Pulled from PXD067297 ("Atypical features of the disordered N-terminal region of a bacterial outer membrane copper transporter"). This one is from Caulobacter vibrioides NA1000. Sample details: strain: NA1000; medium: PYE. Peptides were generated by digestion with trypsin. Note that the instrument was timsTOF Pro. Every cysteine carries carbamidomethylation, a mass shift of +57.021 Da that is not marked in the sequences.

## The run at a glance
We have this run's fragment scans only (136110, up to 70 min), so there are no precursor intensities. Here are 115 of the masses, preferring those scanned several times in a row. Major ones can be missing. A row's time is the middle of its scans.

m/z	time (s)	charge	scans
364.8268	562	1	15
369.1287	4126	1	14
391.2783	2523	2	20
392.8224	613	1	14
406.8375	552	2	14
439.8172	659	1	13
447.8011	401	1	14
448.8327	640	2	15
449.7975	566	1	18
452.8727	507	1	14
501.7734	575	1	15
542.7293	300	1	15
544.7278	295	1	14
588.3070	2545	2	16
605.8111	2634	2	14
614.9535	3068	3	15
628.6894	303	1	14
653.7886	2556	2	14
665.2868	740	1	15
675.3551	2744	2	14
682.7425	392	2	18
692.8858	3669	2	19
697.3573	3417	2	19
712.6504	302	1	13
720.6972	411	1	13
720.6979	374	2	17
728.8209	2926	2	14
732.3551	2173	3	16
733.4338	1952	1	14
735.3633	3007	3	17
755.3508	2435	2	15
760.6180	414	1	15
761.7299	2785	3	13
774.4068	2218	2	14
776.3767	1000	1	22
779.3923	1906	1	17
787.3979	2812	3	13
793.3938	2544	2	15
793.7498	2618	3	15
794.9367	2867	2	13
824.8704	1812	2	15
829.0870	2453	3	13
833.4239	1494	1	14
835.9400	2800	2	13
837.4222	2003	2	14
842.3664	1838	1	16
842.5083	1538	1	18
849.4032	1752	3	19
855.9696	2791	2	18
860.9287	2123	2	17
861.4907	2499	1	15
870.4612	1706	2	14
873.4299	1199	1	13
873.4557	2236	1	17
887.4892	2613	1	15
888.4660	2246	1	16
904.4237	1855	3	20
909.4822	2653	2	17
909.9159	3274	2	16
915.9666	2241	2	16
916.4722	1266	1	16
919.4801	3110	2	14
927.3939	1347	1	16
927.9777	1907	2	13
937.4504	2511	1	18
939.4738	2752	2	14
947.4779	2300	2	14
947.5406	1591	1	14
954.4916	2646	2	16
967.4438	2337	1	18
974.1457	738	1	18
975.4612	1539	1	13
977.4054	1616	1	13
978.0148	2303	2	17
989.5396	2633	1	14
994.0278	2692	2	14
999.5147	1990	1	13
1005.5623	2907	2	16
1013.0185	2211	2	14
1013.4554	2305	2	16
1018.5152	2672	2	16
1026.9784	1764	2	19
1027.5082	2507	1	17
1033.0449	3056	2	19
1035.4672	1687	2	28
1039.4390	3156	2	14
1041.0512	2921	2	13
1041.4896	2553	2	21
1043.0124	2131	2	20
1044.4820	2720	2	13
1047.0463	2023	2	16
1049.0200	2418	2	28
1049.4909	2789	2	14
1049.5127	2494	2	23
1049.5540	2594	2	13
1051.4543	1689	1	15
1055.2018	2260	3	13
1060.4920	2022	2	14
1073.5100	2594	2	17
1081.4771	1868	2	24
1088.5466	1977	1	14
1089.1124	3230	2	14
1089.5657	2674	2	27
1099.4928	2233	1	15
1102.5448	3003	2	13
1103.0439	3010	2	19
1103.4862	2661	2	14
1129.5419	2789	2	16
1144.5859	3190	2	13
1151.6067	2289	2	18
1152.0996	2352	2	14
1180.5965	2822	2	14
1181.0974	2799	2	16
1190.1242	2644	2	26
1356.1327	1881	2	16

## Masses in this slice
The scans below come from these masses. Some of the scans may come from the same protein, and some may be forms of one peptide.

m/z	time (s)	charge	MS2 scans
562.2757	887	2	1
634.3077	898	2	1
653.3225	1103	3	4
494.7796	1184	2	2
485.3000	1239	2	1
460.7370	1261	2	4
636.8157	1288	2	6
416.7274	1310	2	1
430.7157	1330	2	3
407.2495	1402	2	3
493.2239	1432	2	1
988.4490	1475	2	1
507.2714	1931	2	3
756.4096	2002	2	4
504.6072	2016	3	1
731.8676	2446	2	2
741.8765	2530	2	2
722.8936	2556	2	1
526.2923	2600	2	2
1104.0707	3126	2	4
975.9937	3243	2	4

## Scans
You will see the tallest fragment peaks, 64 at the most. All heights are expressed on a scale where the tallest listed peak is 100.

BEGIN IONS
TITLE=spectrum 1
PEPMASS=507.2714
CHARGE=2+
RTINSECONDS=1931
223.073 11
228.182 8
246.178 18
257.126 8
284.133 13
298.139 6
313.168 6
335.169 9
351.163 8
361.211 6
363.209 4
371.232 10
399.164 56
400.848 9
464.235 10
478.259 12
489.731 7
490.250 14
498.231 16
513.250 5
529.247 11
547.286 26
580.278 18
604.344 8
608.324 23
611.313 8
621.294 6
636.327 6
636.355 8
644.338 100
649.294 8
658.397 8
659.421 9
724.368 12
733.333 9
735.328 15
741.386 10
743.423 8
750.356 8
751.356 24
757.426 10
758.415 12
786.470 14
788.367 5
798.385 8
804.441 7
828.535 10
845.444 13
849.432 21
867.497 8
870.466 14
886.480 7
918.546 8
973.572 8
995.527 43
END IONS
Rank 1: QQLPWDVK
Match probability: 99%
Ion assignments: 246.178: y(2), 257.126: b(2), 361.211: y(3), 399.164: int PWD, 498.231: int PWDV, 547.286: y(4), 644.338: y(5), 750.356: b(6)-H2O, 757.426: y(6), 849.432: b(7)-H2O

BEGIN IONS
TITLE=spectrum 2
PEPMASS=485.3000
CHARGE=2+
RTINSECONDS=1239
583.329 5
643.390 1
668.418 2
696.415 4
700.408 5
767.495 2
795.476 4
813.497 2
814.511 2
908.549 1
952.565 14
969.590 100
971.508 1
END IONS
Rank 1: RLGAANIVR
Match probability: 90%
Ion assignments: 583.329: b(6), 643.390: y(6), 668.418: a(7), 696.415: b(7), 700.408: y(7), 795.476: b(8), 813.497: y(8), 969.590: p

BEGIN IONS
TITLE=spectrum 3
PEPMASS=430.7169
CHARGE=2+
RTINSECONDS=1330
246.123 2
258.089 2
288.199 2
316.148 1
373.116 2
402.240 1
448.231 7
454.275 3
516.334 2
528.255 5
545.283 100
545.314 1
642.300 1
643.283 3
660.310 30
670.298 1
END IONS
Rank 1: SIDPCIR
Match probability: 99%
Ion assignments: 258.089: int PC, 288.199: y(2), 316.148: b(3), 373.116: int DPC, 448.231: y(3), 528.255: y(4)-NH3, 545.283: y(4), 642.300: y(5)-H2O, 643.283: y(5)-NH3, 660.310: y(5)

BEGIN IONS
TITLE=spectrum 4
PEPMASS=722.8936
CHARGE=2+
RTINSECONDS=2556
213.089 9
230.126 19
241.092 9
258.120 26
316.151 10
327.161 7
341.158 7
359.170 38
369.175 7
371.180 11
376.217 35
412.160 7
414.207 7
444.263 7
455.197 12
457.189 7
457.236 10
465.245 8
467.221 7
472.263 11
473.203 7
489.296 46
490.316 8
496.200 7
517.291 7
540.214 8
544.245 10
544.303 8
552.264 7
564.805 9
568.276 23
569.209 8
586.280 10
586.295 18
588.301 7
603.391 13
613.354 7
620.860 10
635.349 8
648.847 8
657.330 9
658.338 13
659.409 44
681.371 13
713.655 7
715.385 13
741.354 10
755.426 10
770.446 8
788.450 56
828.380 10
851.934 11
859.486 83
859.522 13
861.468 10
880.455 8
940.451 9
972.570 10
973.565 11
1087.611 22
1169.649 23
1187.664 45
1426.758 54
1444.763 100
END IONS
Rank 1: WATNLAQ[+0.9840]GLITQK
Match probability: 99%
Ion assignments: 230.126: a(2), 258.120: b(2), 341.158: b(3)-H2O, 359.170: b(3), 376.217: y(3), 455.197: b(4)-H2O, 489.296: y(4), 586.295: b(5), 657.330: b(6), 659.409: y(6), 770.446: y(7)-H2O, 788.450: y(7), 859.486: y(8), 972.570: y(9), 973.565: y(9) iso1, 1169.649: y(11)-H2O, 1187.664: y(11)

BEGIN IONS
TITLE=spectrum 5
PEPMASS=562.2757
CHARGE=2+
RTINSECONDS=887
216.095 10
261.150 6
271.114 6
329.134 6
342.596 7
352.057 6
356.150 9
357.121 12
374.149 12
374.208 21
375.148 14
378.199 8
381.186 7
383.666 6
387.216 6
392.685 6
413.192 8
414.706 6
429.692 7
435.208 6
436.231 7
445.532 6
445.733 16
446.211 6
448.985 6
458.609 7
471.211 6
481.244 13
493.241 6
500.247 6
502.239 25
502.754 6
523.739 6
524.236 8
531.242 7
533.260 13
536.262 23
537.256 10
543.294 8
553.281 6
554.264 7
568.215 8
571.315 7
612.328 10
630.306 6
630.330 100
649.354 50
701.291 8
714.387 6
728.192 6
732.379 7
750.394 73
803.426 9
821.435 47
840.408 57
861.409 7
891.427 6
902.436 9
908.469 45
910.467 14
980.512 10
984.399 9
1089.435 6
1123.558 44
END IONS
Rank 1: SGASATITSSGGK
Match probability: 80%
Ion assignments: 216.095: b(3), 356.150: b(5)-H2O, 445.733: y(10)-H2O++, 481.244: y(11)-H2O++, 536.262: y(6), 553.281: p-H2O++, 649.354: y(7), 732.379: y(8)-H2O, 750.394: y(8), 803.426: y(9)-H2O, 821.435: y(9), 891.427: y(10)-NH3, 902.436: b(11)-H2O, 908.469: y(10), 1123.558: p

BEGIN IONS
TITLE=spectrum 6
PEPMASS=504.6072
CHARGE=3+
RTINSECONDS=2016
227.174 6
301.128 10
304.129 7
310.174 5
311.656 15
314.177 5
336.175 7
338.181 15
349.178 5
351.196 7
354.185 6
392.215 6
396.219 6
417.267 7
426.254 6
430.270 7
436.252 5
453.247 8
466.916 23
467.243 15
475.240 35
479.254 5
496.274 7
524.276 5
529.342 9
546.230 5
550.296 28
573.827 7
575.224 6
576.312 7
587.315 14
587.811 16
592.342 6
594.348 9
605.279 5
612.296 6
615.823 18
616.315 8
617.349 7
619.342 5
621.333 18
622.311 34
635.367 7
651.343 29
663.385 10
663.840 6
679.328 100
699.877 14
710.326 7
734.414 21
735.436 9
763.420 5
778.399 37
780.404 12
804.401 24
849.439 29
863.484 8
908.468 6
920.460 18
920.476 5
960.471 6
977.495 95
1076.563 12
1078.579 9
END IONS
Rank 1: LPAGPVGAAVGFHYR
Match probability: 99%
Ion assignments: 301.128: int HY, 311.656: y(4)++, 338.181: y(2), 436.252: b(5), 466.916: y(14)+++, 475.240: y(3), 587.315: y(11)++, 587.811: b(13)++, 592.342: b(7), 605.279: y(4)-NH3, 615.823: y(12)++, 622.311: y(4), 651.343: y(13)++, 663.385: b(8), 679.328: y(5), 699.877: y(14)++, 734.414: b(9), 778.399: y(6), 849.439: y(7), 920.476: y(8), 960.471: y(9)-NH3, 977.495: y(9), 1076.563: y(10)

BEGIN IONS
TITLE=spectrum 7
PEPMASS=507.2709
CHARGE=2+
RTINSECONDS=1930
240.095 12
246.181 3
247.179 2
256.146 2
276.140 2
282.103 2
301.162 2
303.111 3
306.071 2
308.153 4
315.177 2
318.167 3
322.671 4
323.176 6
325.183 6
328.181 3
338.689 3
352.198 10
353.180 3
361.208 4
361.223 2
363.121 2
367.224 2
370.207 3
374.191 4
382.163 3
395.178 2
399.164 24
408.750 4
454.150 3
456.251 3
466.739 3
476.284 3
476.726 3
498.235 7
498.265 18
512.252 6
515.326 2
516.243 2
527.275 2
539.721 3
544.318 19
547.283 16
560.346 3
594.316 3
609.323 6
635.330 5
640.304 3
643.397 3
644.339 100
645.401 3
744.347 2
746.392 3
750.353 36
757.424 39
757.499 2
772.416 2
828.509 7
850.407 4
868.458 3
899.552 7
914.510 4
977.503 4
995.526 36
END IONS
Same precursor as scan 1 and at about the same time. The peaks in common include that scan's y(2), y(3), y(4), y(5) and y(6).
Rank 1: QQLPWDVK
Match probability: 99%
Ion assignments: 240.095: b(2)-NH3, 246.181: y(2), 322.671: y(5)++, 352.198: b(3)-H2O, 353.180: b(3)-NH3, 361.208: y(3), 370.207: b(3), 399.164: int PWD, 498.235: int PWDV, 498.265: p-H2O++, 512.252: int LPWD, 547.283: y(4), 635.330: b(5)-H2O, 644.339: y(5), 750.353: b(6)-H2O, 757.424: y(6), 850.407: b(7)-NH3, 868.458: y(7)-NH3

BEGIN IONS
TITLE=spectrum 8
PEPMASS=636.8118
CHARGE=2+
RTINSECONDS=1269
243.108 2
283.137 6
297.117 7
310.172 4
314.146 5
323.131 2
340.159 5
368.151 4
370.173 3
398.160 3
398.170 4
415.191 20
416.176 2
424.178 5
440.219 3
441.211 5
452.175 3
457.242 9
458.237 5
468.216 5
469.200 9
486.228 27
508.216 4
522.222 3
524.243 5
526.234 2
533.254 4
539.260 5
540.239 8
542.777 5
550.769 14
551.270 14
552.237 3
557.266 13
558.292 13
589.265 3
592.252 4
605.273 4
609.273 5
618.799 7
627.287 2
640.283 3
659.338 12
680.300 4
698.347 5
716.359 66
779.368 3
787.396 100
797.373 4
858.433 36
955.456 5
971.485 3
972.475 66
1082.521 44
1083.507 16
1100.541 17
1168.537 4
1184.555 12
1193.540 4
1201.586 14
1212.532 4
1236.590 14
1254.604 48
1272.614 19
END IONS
Rank 1: ATQNAAGTTFYK
Match probability: 99%
Ion assignments: 243.108: int QN, 283.137: b(3)-H2O, 310.172: y(2), 314.146: int QNA, 398.170: b(4)-NH3, 415.191: b(4), 440.219: y(3)-NH3, 457.242: y(3), 458.237: a(5), 468.216: b(5)-H2O, 469.200: b(5)-NH3, 486.228: b(5), 539.260: b(6)-H2O, 540.239: b(6)-NH3, 550.769: y(10)++, 551.270: y(10)++ iso1, 557.266: b(6), 558.292: y(4), 659.338: y(5), 698.347: y(6)-H2O, 716.359: y(6), 787.396: y(7), 858.433: y(8), 955.456: y(9)-NH3, 972.475: y(9), 1082.521: y(10)-H2O, 1083.507: y(10)-NH3, 1100.541: y(10), 1184.555: y(11)-NH3, 1201.586: y(11), 1272.614: p

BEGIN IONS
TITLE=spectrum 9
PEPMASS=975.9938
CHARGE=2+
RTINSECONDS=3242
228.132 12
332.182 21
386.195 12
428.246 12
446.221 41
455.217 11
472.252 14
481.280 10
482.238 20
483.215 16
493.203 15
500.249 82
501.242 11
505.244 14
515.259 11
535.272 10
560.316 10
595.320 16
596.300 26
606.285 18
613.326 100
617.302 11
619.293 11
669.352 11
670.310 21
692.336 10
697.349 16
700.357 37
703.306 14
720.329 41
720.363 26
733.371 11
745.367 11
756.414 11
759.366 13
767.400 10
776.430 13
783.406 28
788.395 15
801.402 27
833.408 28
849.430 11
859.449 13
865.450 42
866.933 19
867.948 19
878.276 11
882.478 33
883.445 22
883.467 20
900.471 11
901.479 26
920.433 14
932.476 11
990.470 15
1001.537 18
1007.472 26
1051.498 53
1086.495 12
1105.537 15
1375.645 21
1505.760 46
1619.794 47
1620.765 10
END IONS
Rank 1: NASNLISTVTNNYINIAE
Match probability: 90%
Ion assignments: 228.132: int NL, 332.182: y(3), 428.246: int SNLI, 446.221: y(4), 472.252: a(5), 482.238: b(5)-H2O, 483.215: b(5)-NH3, 493.203: int TNNY, 500.249: b(5), 595.320: b(6)-H2O, 596.300: b(6)-NH3, 613.326: b(6), 700.357: b(7), 801.402: b(8), 883.445: b(9)-NH3, 900.471: b(9), 1051.498: y(9), 1375.645: b(13)-NH3, 1505.760: b(14), 1619.794: b(15)

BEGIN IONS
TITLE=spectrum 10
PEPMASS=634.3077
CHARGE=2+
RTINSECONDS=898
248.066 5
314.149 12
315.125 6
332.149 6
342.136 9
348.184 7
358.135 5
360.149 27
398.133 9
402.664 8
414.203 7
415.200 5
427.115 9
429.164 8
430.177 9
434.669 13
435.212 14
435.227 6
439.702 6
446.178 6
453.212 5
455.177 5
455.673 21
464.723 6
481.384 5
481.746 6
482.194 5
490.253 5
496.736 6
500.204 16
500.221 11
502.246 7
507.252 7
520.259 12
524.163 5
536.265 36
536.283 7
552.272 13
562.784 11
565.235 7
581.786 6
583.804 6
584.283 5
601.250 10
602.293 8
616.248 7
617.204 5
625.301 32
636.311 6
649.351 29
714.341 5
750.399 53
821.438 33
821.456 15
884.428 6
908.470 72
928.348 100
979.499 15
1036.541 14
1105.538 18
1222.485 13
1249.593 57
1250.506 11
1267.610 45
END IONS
Rank 1: SGSGASATITSSGGK
Match probability: 99%
Ion assignments: 342.136: b(5)-H2O, 348.184: y(4), 360.149: b(5), 429.164: b(6)-H2O, 435.227: y(5), 481.746: y(11)-NH3++, 490.253: y(11)++, 500.204: b(7)-H2O, 536.265: y(6), 581.786: y(14)-H2O++, 601.250: b(8)-H2O, 625.301: p-H2O++, 649.351: y(7), 714.341: b(9)-H2O, 750.399: y(8), 821.438: y(9), 908.470: y(10), 979.499: y(11), 1036.541: y(12), 1105.538: y(13)-H2O, 1267.610: p

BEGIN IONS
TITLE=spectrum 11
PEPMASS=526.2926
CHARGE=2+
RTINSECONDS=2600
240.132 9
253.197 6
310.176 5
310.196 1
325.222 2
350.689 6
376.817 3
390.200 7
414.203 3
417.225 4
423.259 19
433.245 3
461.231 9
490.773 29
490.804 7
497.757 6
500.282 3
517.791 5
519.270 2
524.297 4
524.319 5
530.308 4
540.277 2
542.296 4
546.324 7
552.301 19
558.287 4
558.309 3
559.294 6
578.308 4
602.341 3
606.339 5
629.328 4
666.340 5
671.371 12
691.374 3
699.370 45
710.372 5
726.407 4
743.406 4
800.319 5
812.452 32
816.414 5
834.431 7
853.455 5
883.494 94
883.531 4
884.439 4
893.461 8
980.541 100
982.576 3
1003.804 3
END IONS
Rank 1: APALFELYK
Match probability: 99%
Ion assignments: 240.132: b(3), 310.176: y(2), 390.200: int LFE, 423.259: y(3), 433.245: y(7)-H2O++, 490.773: y(8)++, 500.282: b(5), 552.301: y(4), 558.287: int PALFE, 629.328: b(6), 671.371: int PALFEL, 699.370: y(5), 812.452: y(6), 883.494: y(7), 980.541: y(8)

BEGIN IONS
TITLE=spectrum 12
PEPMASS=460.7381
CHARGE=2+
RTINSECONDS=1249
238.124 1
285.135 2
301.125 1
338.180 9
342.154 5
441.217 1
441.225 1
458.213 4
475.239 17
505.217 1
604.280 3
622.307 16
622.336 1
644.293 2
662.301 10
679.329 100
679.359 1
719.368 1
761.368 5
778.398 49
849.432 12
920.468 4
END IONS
Compared with scan 6, the neutral mass is about 591.34 Da lighter. Recurring here: scan 6's y(2), y(3), y(4), y(5), y(6) and y(7).
Rank 1: AAVGFHYR
Match probability: 99%
Ion assignments: 285.135: int FH, 338.180: y(2), 342.154: int GFH, 441.225: int VGFH, 458.213: y(3)-NH3, 475.239: y(3), 505.217: int GFHY, 622.307: y(4), 662.301: y(5)-NH3, 679.329: y(5), 761.368: y(6)-NH3, 778.398: y(6), 849.432: y(7), 920.468: p

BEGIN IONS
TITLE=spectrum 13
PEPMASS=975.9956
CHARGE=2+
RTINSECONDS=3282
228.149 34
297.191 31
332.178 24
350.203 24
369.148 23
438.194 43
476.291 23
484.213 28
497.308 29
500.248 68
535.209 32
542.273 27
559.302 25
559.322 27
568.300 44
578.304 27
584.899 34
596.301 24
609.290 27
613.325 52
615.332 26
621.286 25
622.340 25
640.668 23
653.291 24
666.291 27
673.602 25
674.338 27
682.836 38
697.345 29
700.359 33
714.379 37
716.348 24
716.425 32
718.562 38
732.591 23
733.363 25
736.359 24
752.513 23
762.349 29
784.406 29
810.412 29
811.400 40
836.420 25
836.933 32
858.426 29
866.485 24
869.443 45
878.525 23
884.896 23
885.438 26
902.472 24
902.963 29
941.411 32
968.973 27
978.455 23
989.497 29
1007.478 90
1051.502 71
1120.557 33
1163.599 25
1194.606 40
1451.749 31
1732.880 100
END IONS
The same precursor as scan 9. Shared peaks include that scan's b(5), b(6), b(7), y(3) and y(9).
Rank 1: NASNLISTVTNNYINIAE
Match probability: 80%
Ion assignments: 332.178: y(3), 369.148: b(4)-H2O, 500.248: b(5), 542.273: y(5)-NH3, 559.302: y(5), 596.301: b(6)-NH3, 613.325: b(6), 700.359: b(7), 836.420: y(7), 1051.502: y(9), 1451.749: y(13), 1732.880: b(16)

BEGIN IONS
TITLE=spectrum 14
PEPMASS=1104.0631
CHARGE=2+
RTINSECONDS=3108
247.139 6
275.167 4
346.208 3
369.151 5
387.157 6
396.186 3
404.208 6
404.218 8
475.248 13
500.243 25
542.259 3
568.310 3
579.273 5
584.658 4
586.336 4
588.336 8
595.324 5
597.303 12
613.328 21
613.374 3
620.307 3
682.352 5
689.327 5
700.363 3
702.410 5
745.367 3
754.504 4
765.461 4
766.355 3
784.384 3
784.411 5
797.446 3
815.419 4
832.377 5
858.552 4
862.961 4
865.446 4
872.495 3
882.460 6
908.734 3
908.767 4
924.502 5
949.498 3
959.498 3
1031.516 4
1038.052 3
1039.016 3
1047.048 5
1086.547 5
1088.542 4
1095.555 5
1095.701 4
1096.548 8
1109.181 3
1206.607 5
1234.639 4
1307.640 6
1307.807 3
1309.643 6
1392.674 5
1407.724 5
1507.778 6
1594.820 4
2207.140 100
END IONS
Relative to scan 9, this peptide measures about 256.14 Da heavier. Recurring here: scan 9's b(5), b(6) and b(7). Moved by the same mass: scan 9's y(9) to 1307.640 (y(11) here).
Rank 1: NASNLISTVTNNYINIAEQK
Match probability: 99%
Ion assignments: 275.167: y(2), 369.151: b(4)-H2O, 387.157: b(4), 404.218: y(3), 475.248: y(4), 500.243: b(5), 588.336: y(5), 595.324: b(6)-H2O, 613.328: b(6), 682.352: b(7)-H2O, 700.363: b(7), 784.384: b(8)-NH3, 797.446: y(7)-H2O, 882.460: b(9)-H2O, 959.498: y(17)-NH3++, 1038.052: y(19)-H2O++, 1047.048: y(19)++, 1095.555: p-NH3++, 1206.607: y(10), 1307.640: y(11), 1392.674: b(13), 1507.778: y(13), 1594.820: y(14)

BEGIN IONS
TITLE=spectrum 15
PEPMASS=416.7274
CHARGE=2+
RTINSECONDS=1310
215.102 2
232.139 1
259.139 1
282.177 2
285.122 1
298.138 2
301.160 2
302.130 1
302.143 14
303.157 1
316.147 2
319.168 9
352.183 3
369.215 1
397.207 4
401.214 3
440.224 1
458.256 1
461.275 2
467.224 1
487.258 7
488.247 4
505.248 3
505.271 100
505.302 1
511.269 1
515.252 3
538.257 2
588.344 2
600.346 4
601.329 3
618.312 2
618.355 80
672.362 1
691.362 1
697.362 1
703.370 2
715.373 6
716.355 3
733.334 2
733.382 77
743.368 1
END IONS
Rank 1: VDLSVSGR
Match probability: 99%
Ion assignments: 215.102: b(2), 232.139: y(2), 298.138: int DLS-H2O, 301.160: y(3)-H2O, 302.143: y(3)-NH3, 316.147: int DLS, 319.168: y(3), 397.207: b(4)-H2O, 401.214: y(4)-NH3, 487.258: y(5)-H2O, 488.247: y(5)-NH3, 505.271: y(5), 600.346: y(6)-H2O, 618.355: y(6), 715.373: y(7)-H2O, 716.355: y(7)-NH3, 733.382: y(7)

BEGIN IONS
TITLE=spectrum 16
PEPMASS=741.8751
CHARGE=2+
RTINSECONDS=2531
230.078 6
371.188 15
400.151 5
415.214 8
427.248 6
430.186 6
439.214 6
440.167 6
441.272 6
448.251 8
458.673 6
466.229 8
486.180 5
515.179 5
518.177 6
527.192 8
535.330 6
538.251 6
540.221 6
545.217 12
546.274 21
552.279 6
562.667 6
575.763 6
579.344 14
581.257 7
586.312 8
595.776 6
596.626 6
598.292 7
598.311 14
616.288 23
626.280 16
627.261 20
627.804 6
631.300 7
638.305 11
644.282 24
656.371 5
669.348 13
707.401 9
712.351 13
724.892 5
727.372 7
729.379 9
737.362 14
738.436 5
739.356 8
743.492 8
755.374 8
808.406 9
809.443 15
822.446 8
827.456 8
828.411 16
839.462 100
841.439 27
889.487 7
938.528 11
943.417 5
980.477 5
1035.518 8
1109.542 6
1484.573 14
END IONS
Rank 1: DSINDVPGPITLAGN
Match probability: 75%
Ion assignments: 430.186: b(4), 545.217: b(5), 579.344: int PGPITL, 616.288: a(6), 626.280: b(6)-H2O, 627.261: b(6)-NH3, 644.282: b(6), 822.446: y(9)-NH3, 839.462: y(9), 938.528: y(10), 1109.542: b(11)

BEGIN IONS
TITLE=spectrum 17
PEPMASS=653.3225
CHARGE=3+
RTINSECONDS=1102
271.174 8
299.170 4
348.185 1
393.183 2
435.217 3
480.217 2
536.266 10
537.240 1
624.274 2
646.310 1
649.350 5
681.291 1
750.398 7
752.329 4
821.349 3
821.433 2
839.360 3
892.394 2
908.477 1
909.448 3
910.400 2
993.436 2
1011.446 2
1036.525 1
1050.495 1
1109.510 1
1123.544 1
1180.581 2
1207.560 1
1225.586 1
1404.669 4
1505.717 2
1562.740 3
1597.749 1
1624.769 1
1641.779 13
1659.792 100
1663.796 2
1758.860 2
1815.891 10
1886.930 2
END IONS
Compared with scan 10, the neutral mass is about 690.34 Da heavier. The peaks in common include that scan's y(4), y(5), y(6), y(7), y(8), y(9) and y(12). Moved by the same mass: scan 10's b(5) to 1050.495 (b(13) here).
Rank 1: AAGVPGTHSGSGASATITSSGGK
Match probability: 95%
Ion assignments: 271.174: a(4), 299.170: b(4), 348.185: y(4), 435.217: y(5), 480.217: int PGTHS, 536.266: y(6), 537.240: int PGTHSG, 646.310: b(16)-H2O++, 649.350: y(7), 750.398: y(8), 821.433: y(9), 1036.525: y(12), 1050.495: b(13), 1180.581: y(14), 1404.669: y(16), 1505.717: y(17), 1562.740: y(18), 1641.779: y(19)-H2O, 1659.792: y(19), 1758.860: y(20), 1815.891: y(21), 1886.930: y(22)

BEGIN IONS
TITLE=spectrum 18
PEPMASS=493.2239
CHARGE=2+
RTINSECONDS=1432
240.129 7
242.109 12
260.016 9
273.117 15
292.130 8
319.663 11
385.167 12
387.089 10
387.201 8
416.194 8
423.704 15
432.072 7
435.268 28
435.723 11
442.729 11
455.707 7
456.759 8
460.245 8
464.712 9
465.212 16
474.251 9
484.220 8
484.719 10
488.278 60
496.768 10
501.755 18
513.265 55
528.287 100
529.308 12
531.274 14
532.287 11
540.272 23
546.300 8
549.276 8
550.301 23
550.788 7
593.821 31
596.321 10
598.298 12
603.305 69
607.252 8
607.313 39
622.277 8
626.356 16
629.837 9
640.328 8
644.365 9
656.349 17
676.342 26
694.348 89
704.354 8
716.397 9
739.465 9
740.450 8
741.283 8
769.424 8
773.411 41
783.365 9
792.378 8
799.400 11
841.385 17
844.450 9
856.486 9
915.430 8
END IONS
Rank 1: GSM[+15.9949]SGDLFR
Match probability: 99%
Ion assignments: 435.268: y(3), 455.707: y(8)-H2O++, 464.712: y(8)++, 484.220: p-H2O++, 484.719: p-NH3++, 532.287: y(4)-H2O, 550.301: y(4), 607.313: y(5), 676.342: y(6)-H2O, 694.348: y(6), 841.385: y(7)

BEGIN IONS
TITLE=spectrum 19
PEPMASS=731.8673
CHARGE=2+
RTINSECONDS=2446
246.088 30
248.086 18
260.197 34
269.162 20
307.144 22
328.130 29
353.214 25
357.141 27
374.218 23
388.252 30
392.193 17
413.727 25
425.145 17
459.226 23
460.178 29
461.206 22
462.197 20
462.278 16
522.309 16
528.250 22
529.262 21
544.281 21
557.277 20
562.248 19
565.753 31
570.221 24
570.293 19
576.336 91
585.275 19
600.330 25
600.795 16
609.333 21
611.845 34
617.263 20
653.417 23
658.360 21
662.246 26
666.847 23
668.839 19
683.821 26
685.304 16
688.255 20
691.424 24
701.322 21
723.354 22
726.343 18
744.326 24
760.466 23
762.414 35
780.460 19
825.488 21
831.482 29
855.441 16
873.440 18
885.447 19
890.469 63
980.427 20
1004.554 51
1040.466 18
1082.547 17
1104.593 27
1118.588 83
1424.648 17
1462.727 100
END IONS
Rank 1: MNVDLQSTWQLK
Match probability: 99%
Ion assignments: 246.088: b(2), 260.197: y(2), 328.130: b(3)-NH3, 388.252: y(3), 460.178: b(4), 600.330: y(10)-H2O++, 609.333: y(10)++, 658.360: y(5)-NH3, 701.322: b(6), 723.354: p-NH3++, 762.414: y(6), 873.440: y(7)-NH3, 890.469: y(7), 1118.588: y(9), 1462.727: p

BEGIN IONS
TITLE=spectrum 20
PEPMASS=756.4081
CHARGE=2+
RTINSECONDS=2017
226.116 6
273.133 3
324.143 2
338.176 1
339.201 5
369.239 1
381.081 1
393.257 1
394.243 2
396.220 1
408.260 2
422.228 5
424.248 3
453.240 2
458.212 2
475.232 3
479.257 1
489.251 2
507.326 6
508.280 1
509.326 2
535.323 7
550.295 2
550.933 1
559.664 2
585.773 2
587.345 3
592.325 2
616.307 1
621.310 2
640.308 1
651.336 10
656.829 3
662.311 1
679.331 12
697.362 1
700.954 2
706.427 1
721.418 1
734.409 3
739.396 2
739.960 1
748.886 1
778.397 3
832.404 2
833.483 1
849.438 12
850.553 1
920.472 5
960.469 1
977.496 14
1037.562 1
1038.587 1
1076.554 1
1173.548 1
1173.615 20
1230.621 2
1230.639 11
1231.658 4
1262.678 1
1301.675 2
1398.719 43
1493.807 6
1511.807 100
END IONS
Same neutral mass as scan 6, in a different charge state and at about the same time. Shared peaks include that scan's y(3), y(5), y(6), y(7), y(8), y(9), y(10) and y(13)++.
Rank 1: LPAGPVGAAVGFHYR
Match probability: 99%
Ion assignments: 226.116: int PAG, 338.176: y(2), 339.201: b(4), 396.220: int PVGAA, 458.212: y(3)-NH3, 475.232: y(3), 479.257: int PAGPVG, 489.251: y(9)++, 507.326: a(6), 535.323: b(6), 651.336: y(13)++, 662.311: y(5)-NH3, 679.331: y(5), 706.427: a(9), 734.409: b(9), 778.397: y(6), 832.404: y(7)-NH3, 833.483: b(10), 849.438: y(7), 920.472: y(8), 960.469: y(9)-NH3, 977.496: y(9), 1037.562: b(12), 1076.554: y(10), 1173.615: y(11), 1230.639: y(12), 1301.675: y(13), 1398.719: y(14), 1511.807: p

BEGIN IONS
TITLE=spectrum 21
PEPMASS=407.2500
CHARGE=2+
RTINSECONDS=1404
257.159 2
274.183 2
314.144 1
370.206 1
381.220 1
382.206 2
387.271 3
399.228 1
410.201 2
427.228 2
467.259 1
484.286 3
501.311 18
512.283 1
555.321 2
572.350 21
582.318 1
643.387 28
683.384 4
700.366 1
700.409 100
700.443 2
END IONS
Relative to scan 2, the neutral mass is about 156.10 Da lighter. The peaks in common include that scan's y(6) and y(7). Moved by the same mass: that scan's b(6) to 427.228 (b(5) here).
Rank 1: LGAANIVR
Match probability: 99%
Ion assignments: 257.159: y(2)-NH3, 274.183: y(2), 314.144: int GAAN, 370.206: int AANI, 387.271: y(3), 410.201: b(5)-NH3, 427.228: b(5), 484.286: y(4)-NH3, 501.311: y(4), 555.321: y(5)-NH3, 572.350: y(5), 643.387: y(6), 683.384: y(7)-NH3, 700.409: y(7)

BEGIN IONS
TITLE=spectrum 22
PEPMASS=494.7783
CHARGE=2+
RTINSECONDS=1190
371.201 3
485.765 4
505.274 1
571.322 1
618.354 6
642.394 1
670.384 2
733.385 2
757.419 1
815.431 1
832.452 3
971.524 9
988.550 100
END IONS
Relative to scan 15, the neutral mass is about 156.10 Da heavier. Shared peaks include that scan's y(5), y(6) and y(7). Moved by the same mass: that scan's b(2) to 371.201 (b(3) here).
Rank 1: RVDLSVSGR
Match probability: 99%
Ion assignments: 371.201: b(3), 505.274: y(5), 571.322: b(5), 618.354: y(6), 642.394: a(6), 670.384: b(6), 733.385: y(7), 757.419: b(7), 815.431: y(8)-NH3, 832.452: y(8), 988.550: p

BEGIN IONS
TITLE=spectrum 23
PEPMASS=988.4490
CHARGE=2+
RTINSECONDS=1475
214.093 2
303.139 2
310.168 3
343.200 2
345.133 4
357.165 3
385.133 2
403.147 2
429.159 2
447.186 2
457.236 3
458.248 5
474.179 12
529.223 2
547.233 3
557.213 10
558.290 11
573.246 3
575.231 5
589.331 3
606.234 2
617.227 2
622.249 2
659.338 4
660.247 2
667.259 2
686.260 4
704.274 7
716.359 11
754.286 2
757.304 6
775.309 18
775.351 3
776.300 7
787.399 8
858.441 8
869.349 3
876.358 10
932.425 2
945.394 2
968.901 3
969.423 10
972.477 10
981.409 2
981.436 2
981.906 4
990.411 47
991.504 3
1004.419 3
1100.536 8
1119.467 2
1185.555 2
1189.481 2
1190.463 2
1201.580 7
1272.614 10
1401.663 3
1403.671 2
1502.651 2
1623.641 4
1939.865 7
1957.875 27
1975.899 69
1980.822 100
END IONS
Against scan 8, this peptide measures about 703.27 Da heavier. Recurring here: scan 8's y(4), y(5), y(6), y(7), y(8), y(9), y(10) and y(11). Shifted by that mass: scan 8's b(5) to 1189.481 (b(12) here).
Rank 1: ASDAETEATQNAAGTTFYK
Match probability: 98%
Ion assignments: 403.147: int SDAE, 457.236: y(3), 474.179: b(5), 547.233: a(6), 557.213: b(6)-H2O, 558.290: y(4), 575.231: b(6), 659.338: y(5), 686.260: b(7)-H2O, 704.274: b(7), 716.359: y(6), 757.304: b(8)-H2O, 775.309: b(8), 787.399: y(7), 858.441: y(8), 876.358: b(9), 972.477: y(9), 1004.419: b(10), 1100.536: y(10), 1189.481: b(12), 1201.580: y(11), 1272.614: y(12), 1401.663: y(13)

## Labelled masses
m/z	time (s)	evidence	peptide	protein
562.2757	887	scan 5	SGASATITSSGGK (uncertain)	TonB-dependent outer membrane receptor (A0A0H3C8S1), if the peptide is right
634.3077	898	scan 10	SGSGASATITSSGGK	TonB-dependent outer membrane receptor (A0A0H3C8S1)
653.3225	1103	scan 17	AAGVPGTHSGSGASATITSSGGK	TonB-dependent outer membrane receptor (A0A0H3C8S1)
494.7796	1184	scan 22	RVDLSVSGR	TonB-dependent outer membrane receptor (A0A0H3C8S1)
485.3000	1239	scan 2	RLGAANIVR	TonB-dependent outer membrane receptor (A0A0H3C8S1)
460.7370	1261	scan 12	AAVGFHYR	TonB-dependent outer membrane receptor (A0A0H3C8S1)
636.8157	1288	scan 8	ATQNAAGTTFYK	TonB-dependent outer membrane receptor (A0A0H3C8S1)
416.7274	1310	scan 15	VDLSVSGR	TonB-dependent outer membrane receptor (A0A0H3C8S1)
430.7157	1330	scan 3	SIDPCIR	TonB-dependent outer membrane receptor (A0A0H3C8S1)
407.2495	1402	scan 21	LGAANIVR	TonB-dependent outer membrane receptor (A0A0H3C8S1)
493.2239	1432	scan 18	GSM[+15.9949]SGDLFR	TonB-dependent outer membrane receptor (A0A0H3C8S1)
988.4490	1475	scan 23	ASDAETEATQNAAGTTFYK	TonB-dependent outer membrane receptor (A0A0H3C8S1)
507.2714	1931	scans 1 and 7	QQLPWDVK	TonB-dependent outer membrane receptor (A0A0H3C8S1)
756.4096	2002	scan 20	LPAGPVGAAVGFHYR	TonB-dependent outer membrane receptor (A0A0H3C8S1)
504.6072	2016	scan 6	LPAGPVGAAVGFHYR	TonB-dependent outer membrane receptor (A0A0H3C8S1)
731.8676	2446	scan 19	MNVDLQSTWQLK	TonB-dependent outer membrane receptor (A0A0H3C8S1)
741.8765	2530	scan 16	DSINDVPGPITLAGN (uncertain)	TonB-dependent outer membrane receptor (A0A0H3C8S1), if the peptide is right
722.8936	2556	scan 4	WATNLAQ[+0.9840]GLITQK	TonB-dependent outer membrane receptor (A0A0H3C8S1)
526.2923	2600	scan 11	APALFELYK	TonB-dependent outer membrane receptor (A0A0H3C8S1)
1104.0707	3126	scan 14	NASNLISTVTNNYINIAEQK	TonB-dependent outer membrane receptor (A0A0H3C8S1)
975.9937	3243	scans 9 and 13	NASNLISTVTNNYINIAE	TonB-dependent outer membrane receptor (A0A0H3C8S1)

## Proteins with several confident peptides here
- Scans 1, 2, 3, 4, 6, 7, 8, 9, 10, 11, 12, 14, 15, 17, 18, 19, 20, 21, 22 and 23: 18 peptides of TonB-dependent outer membrane receptor (CCNA_01155, A0A0H3C8S1). These scans cover residues 535-558, 610-618, 655-663, 674-693, 700-722, 763-771, 791-810, 822-841 and 888-906 of its 977 residues. Scans 5, 13 and 16 may belong here too.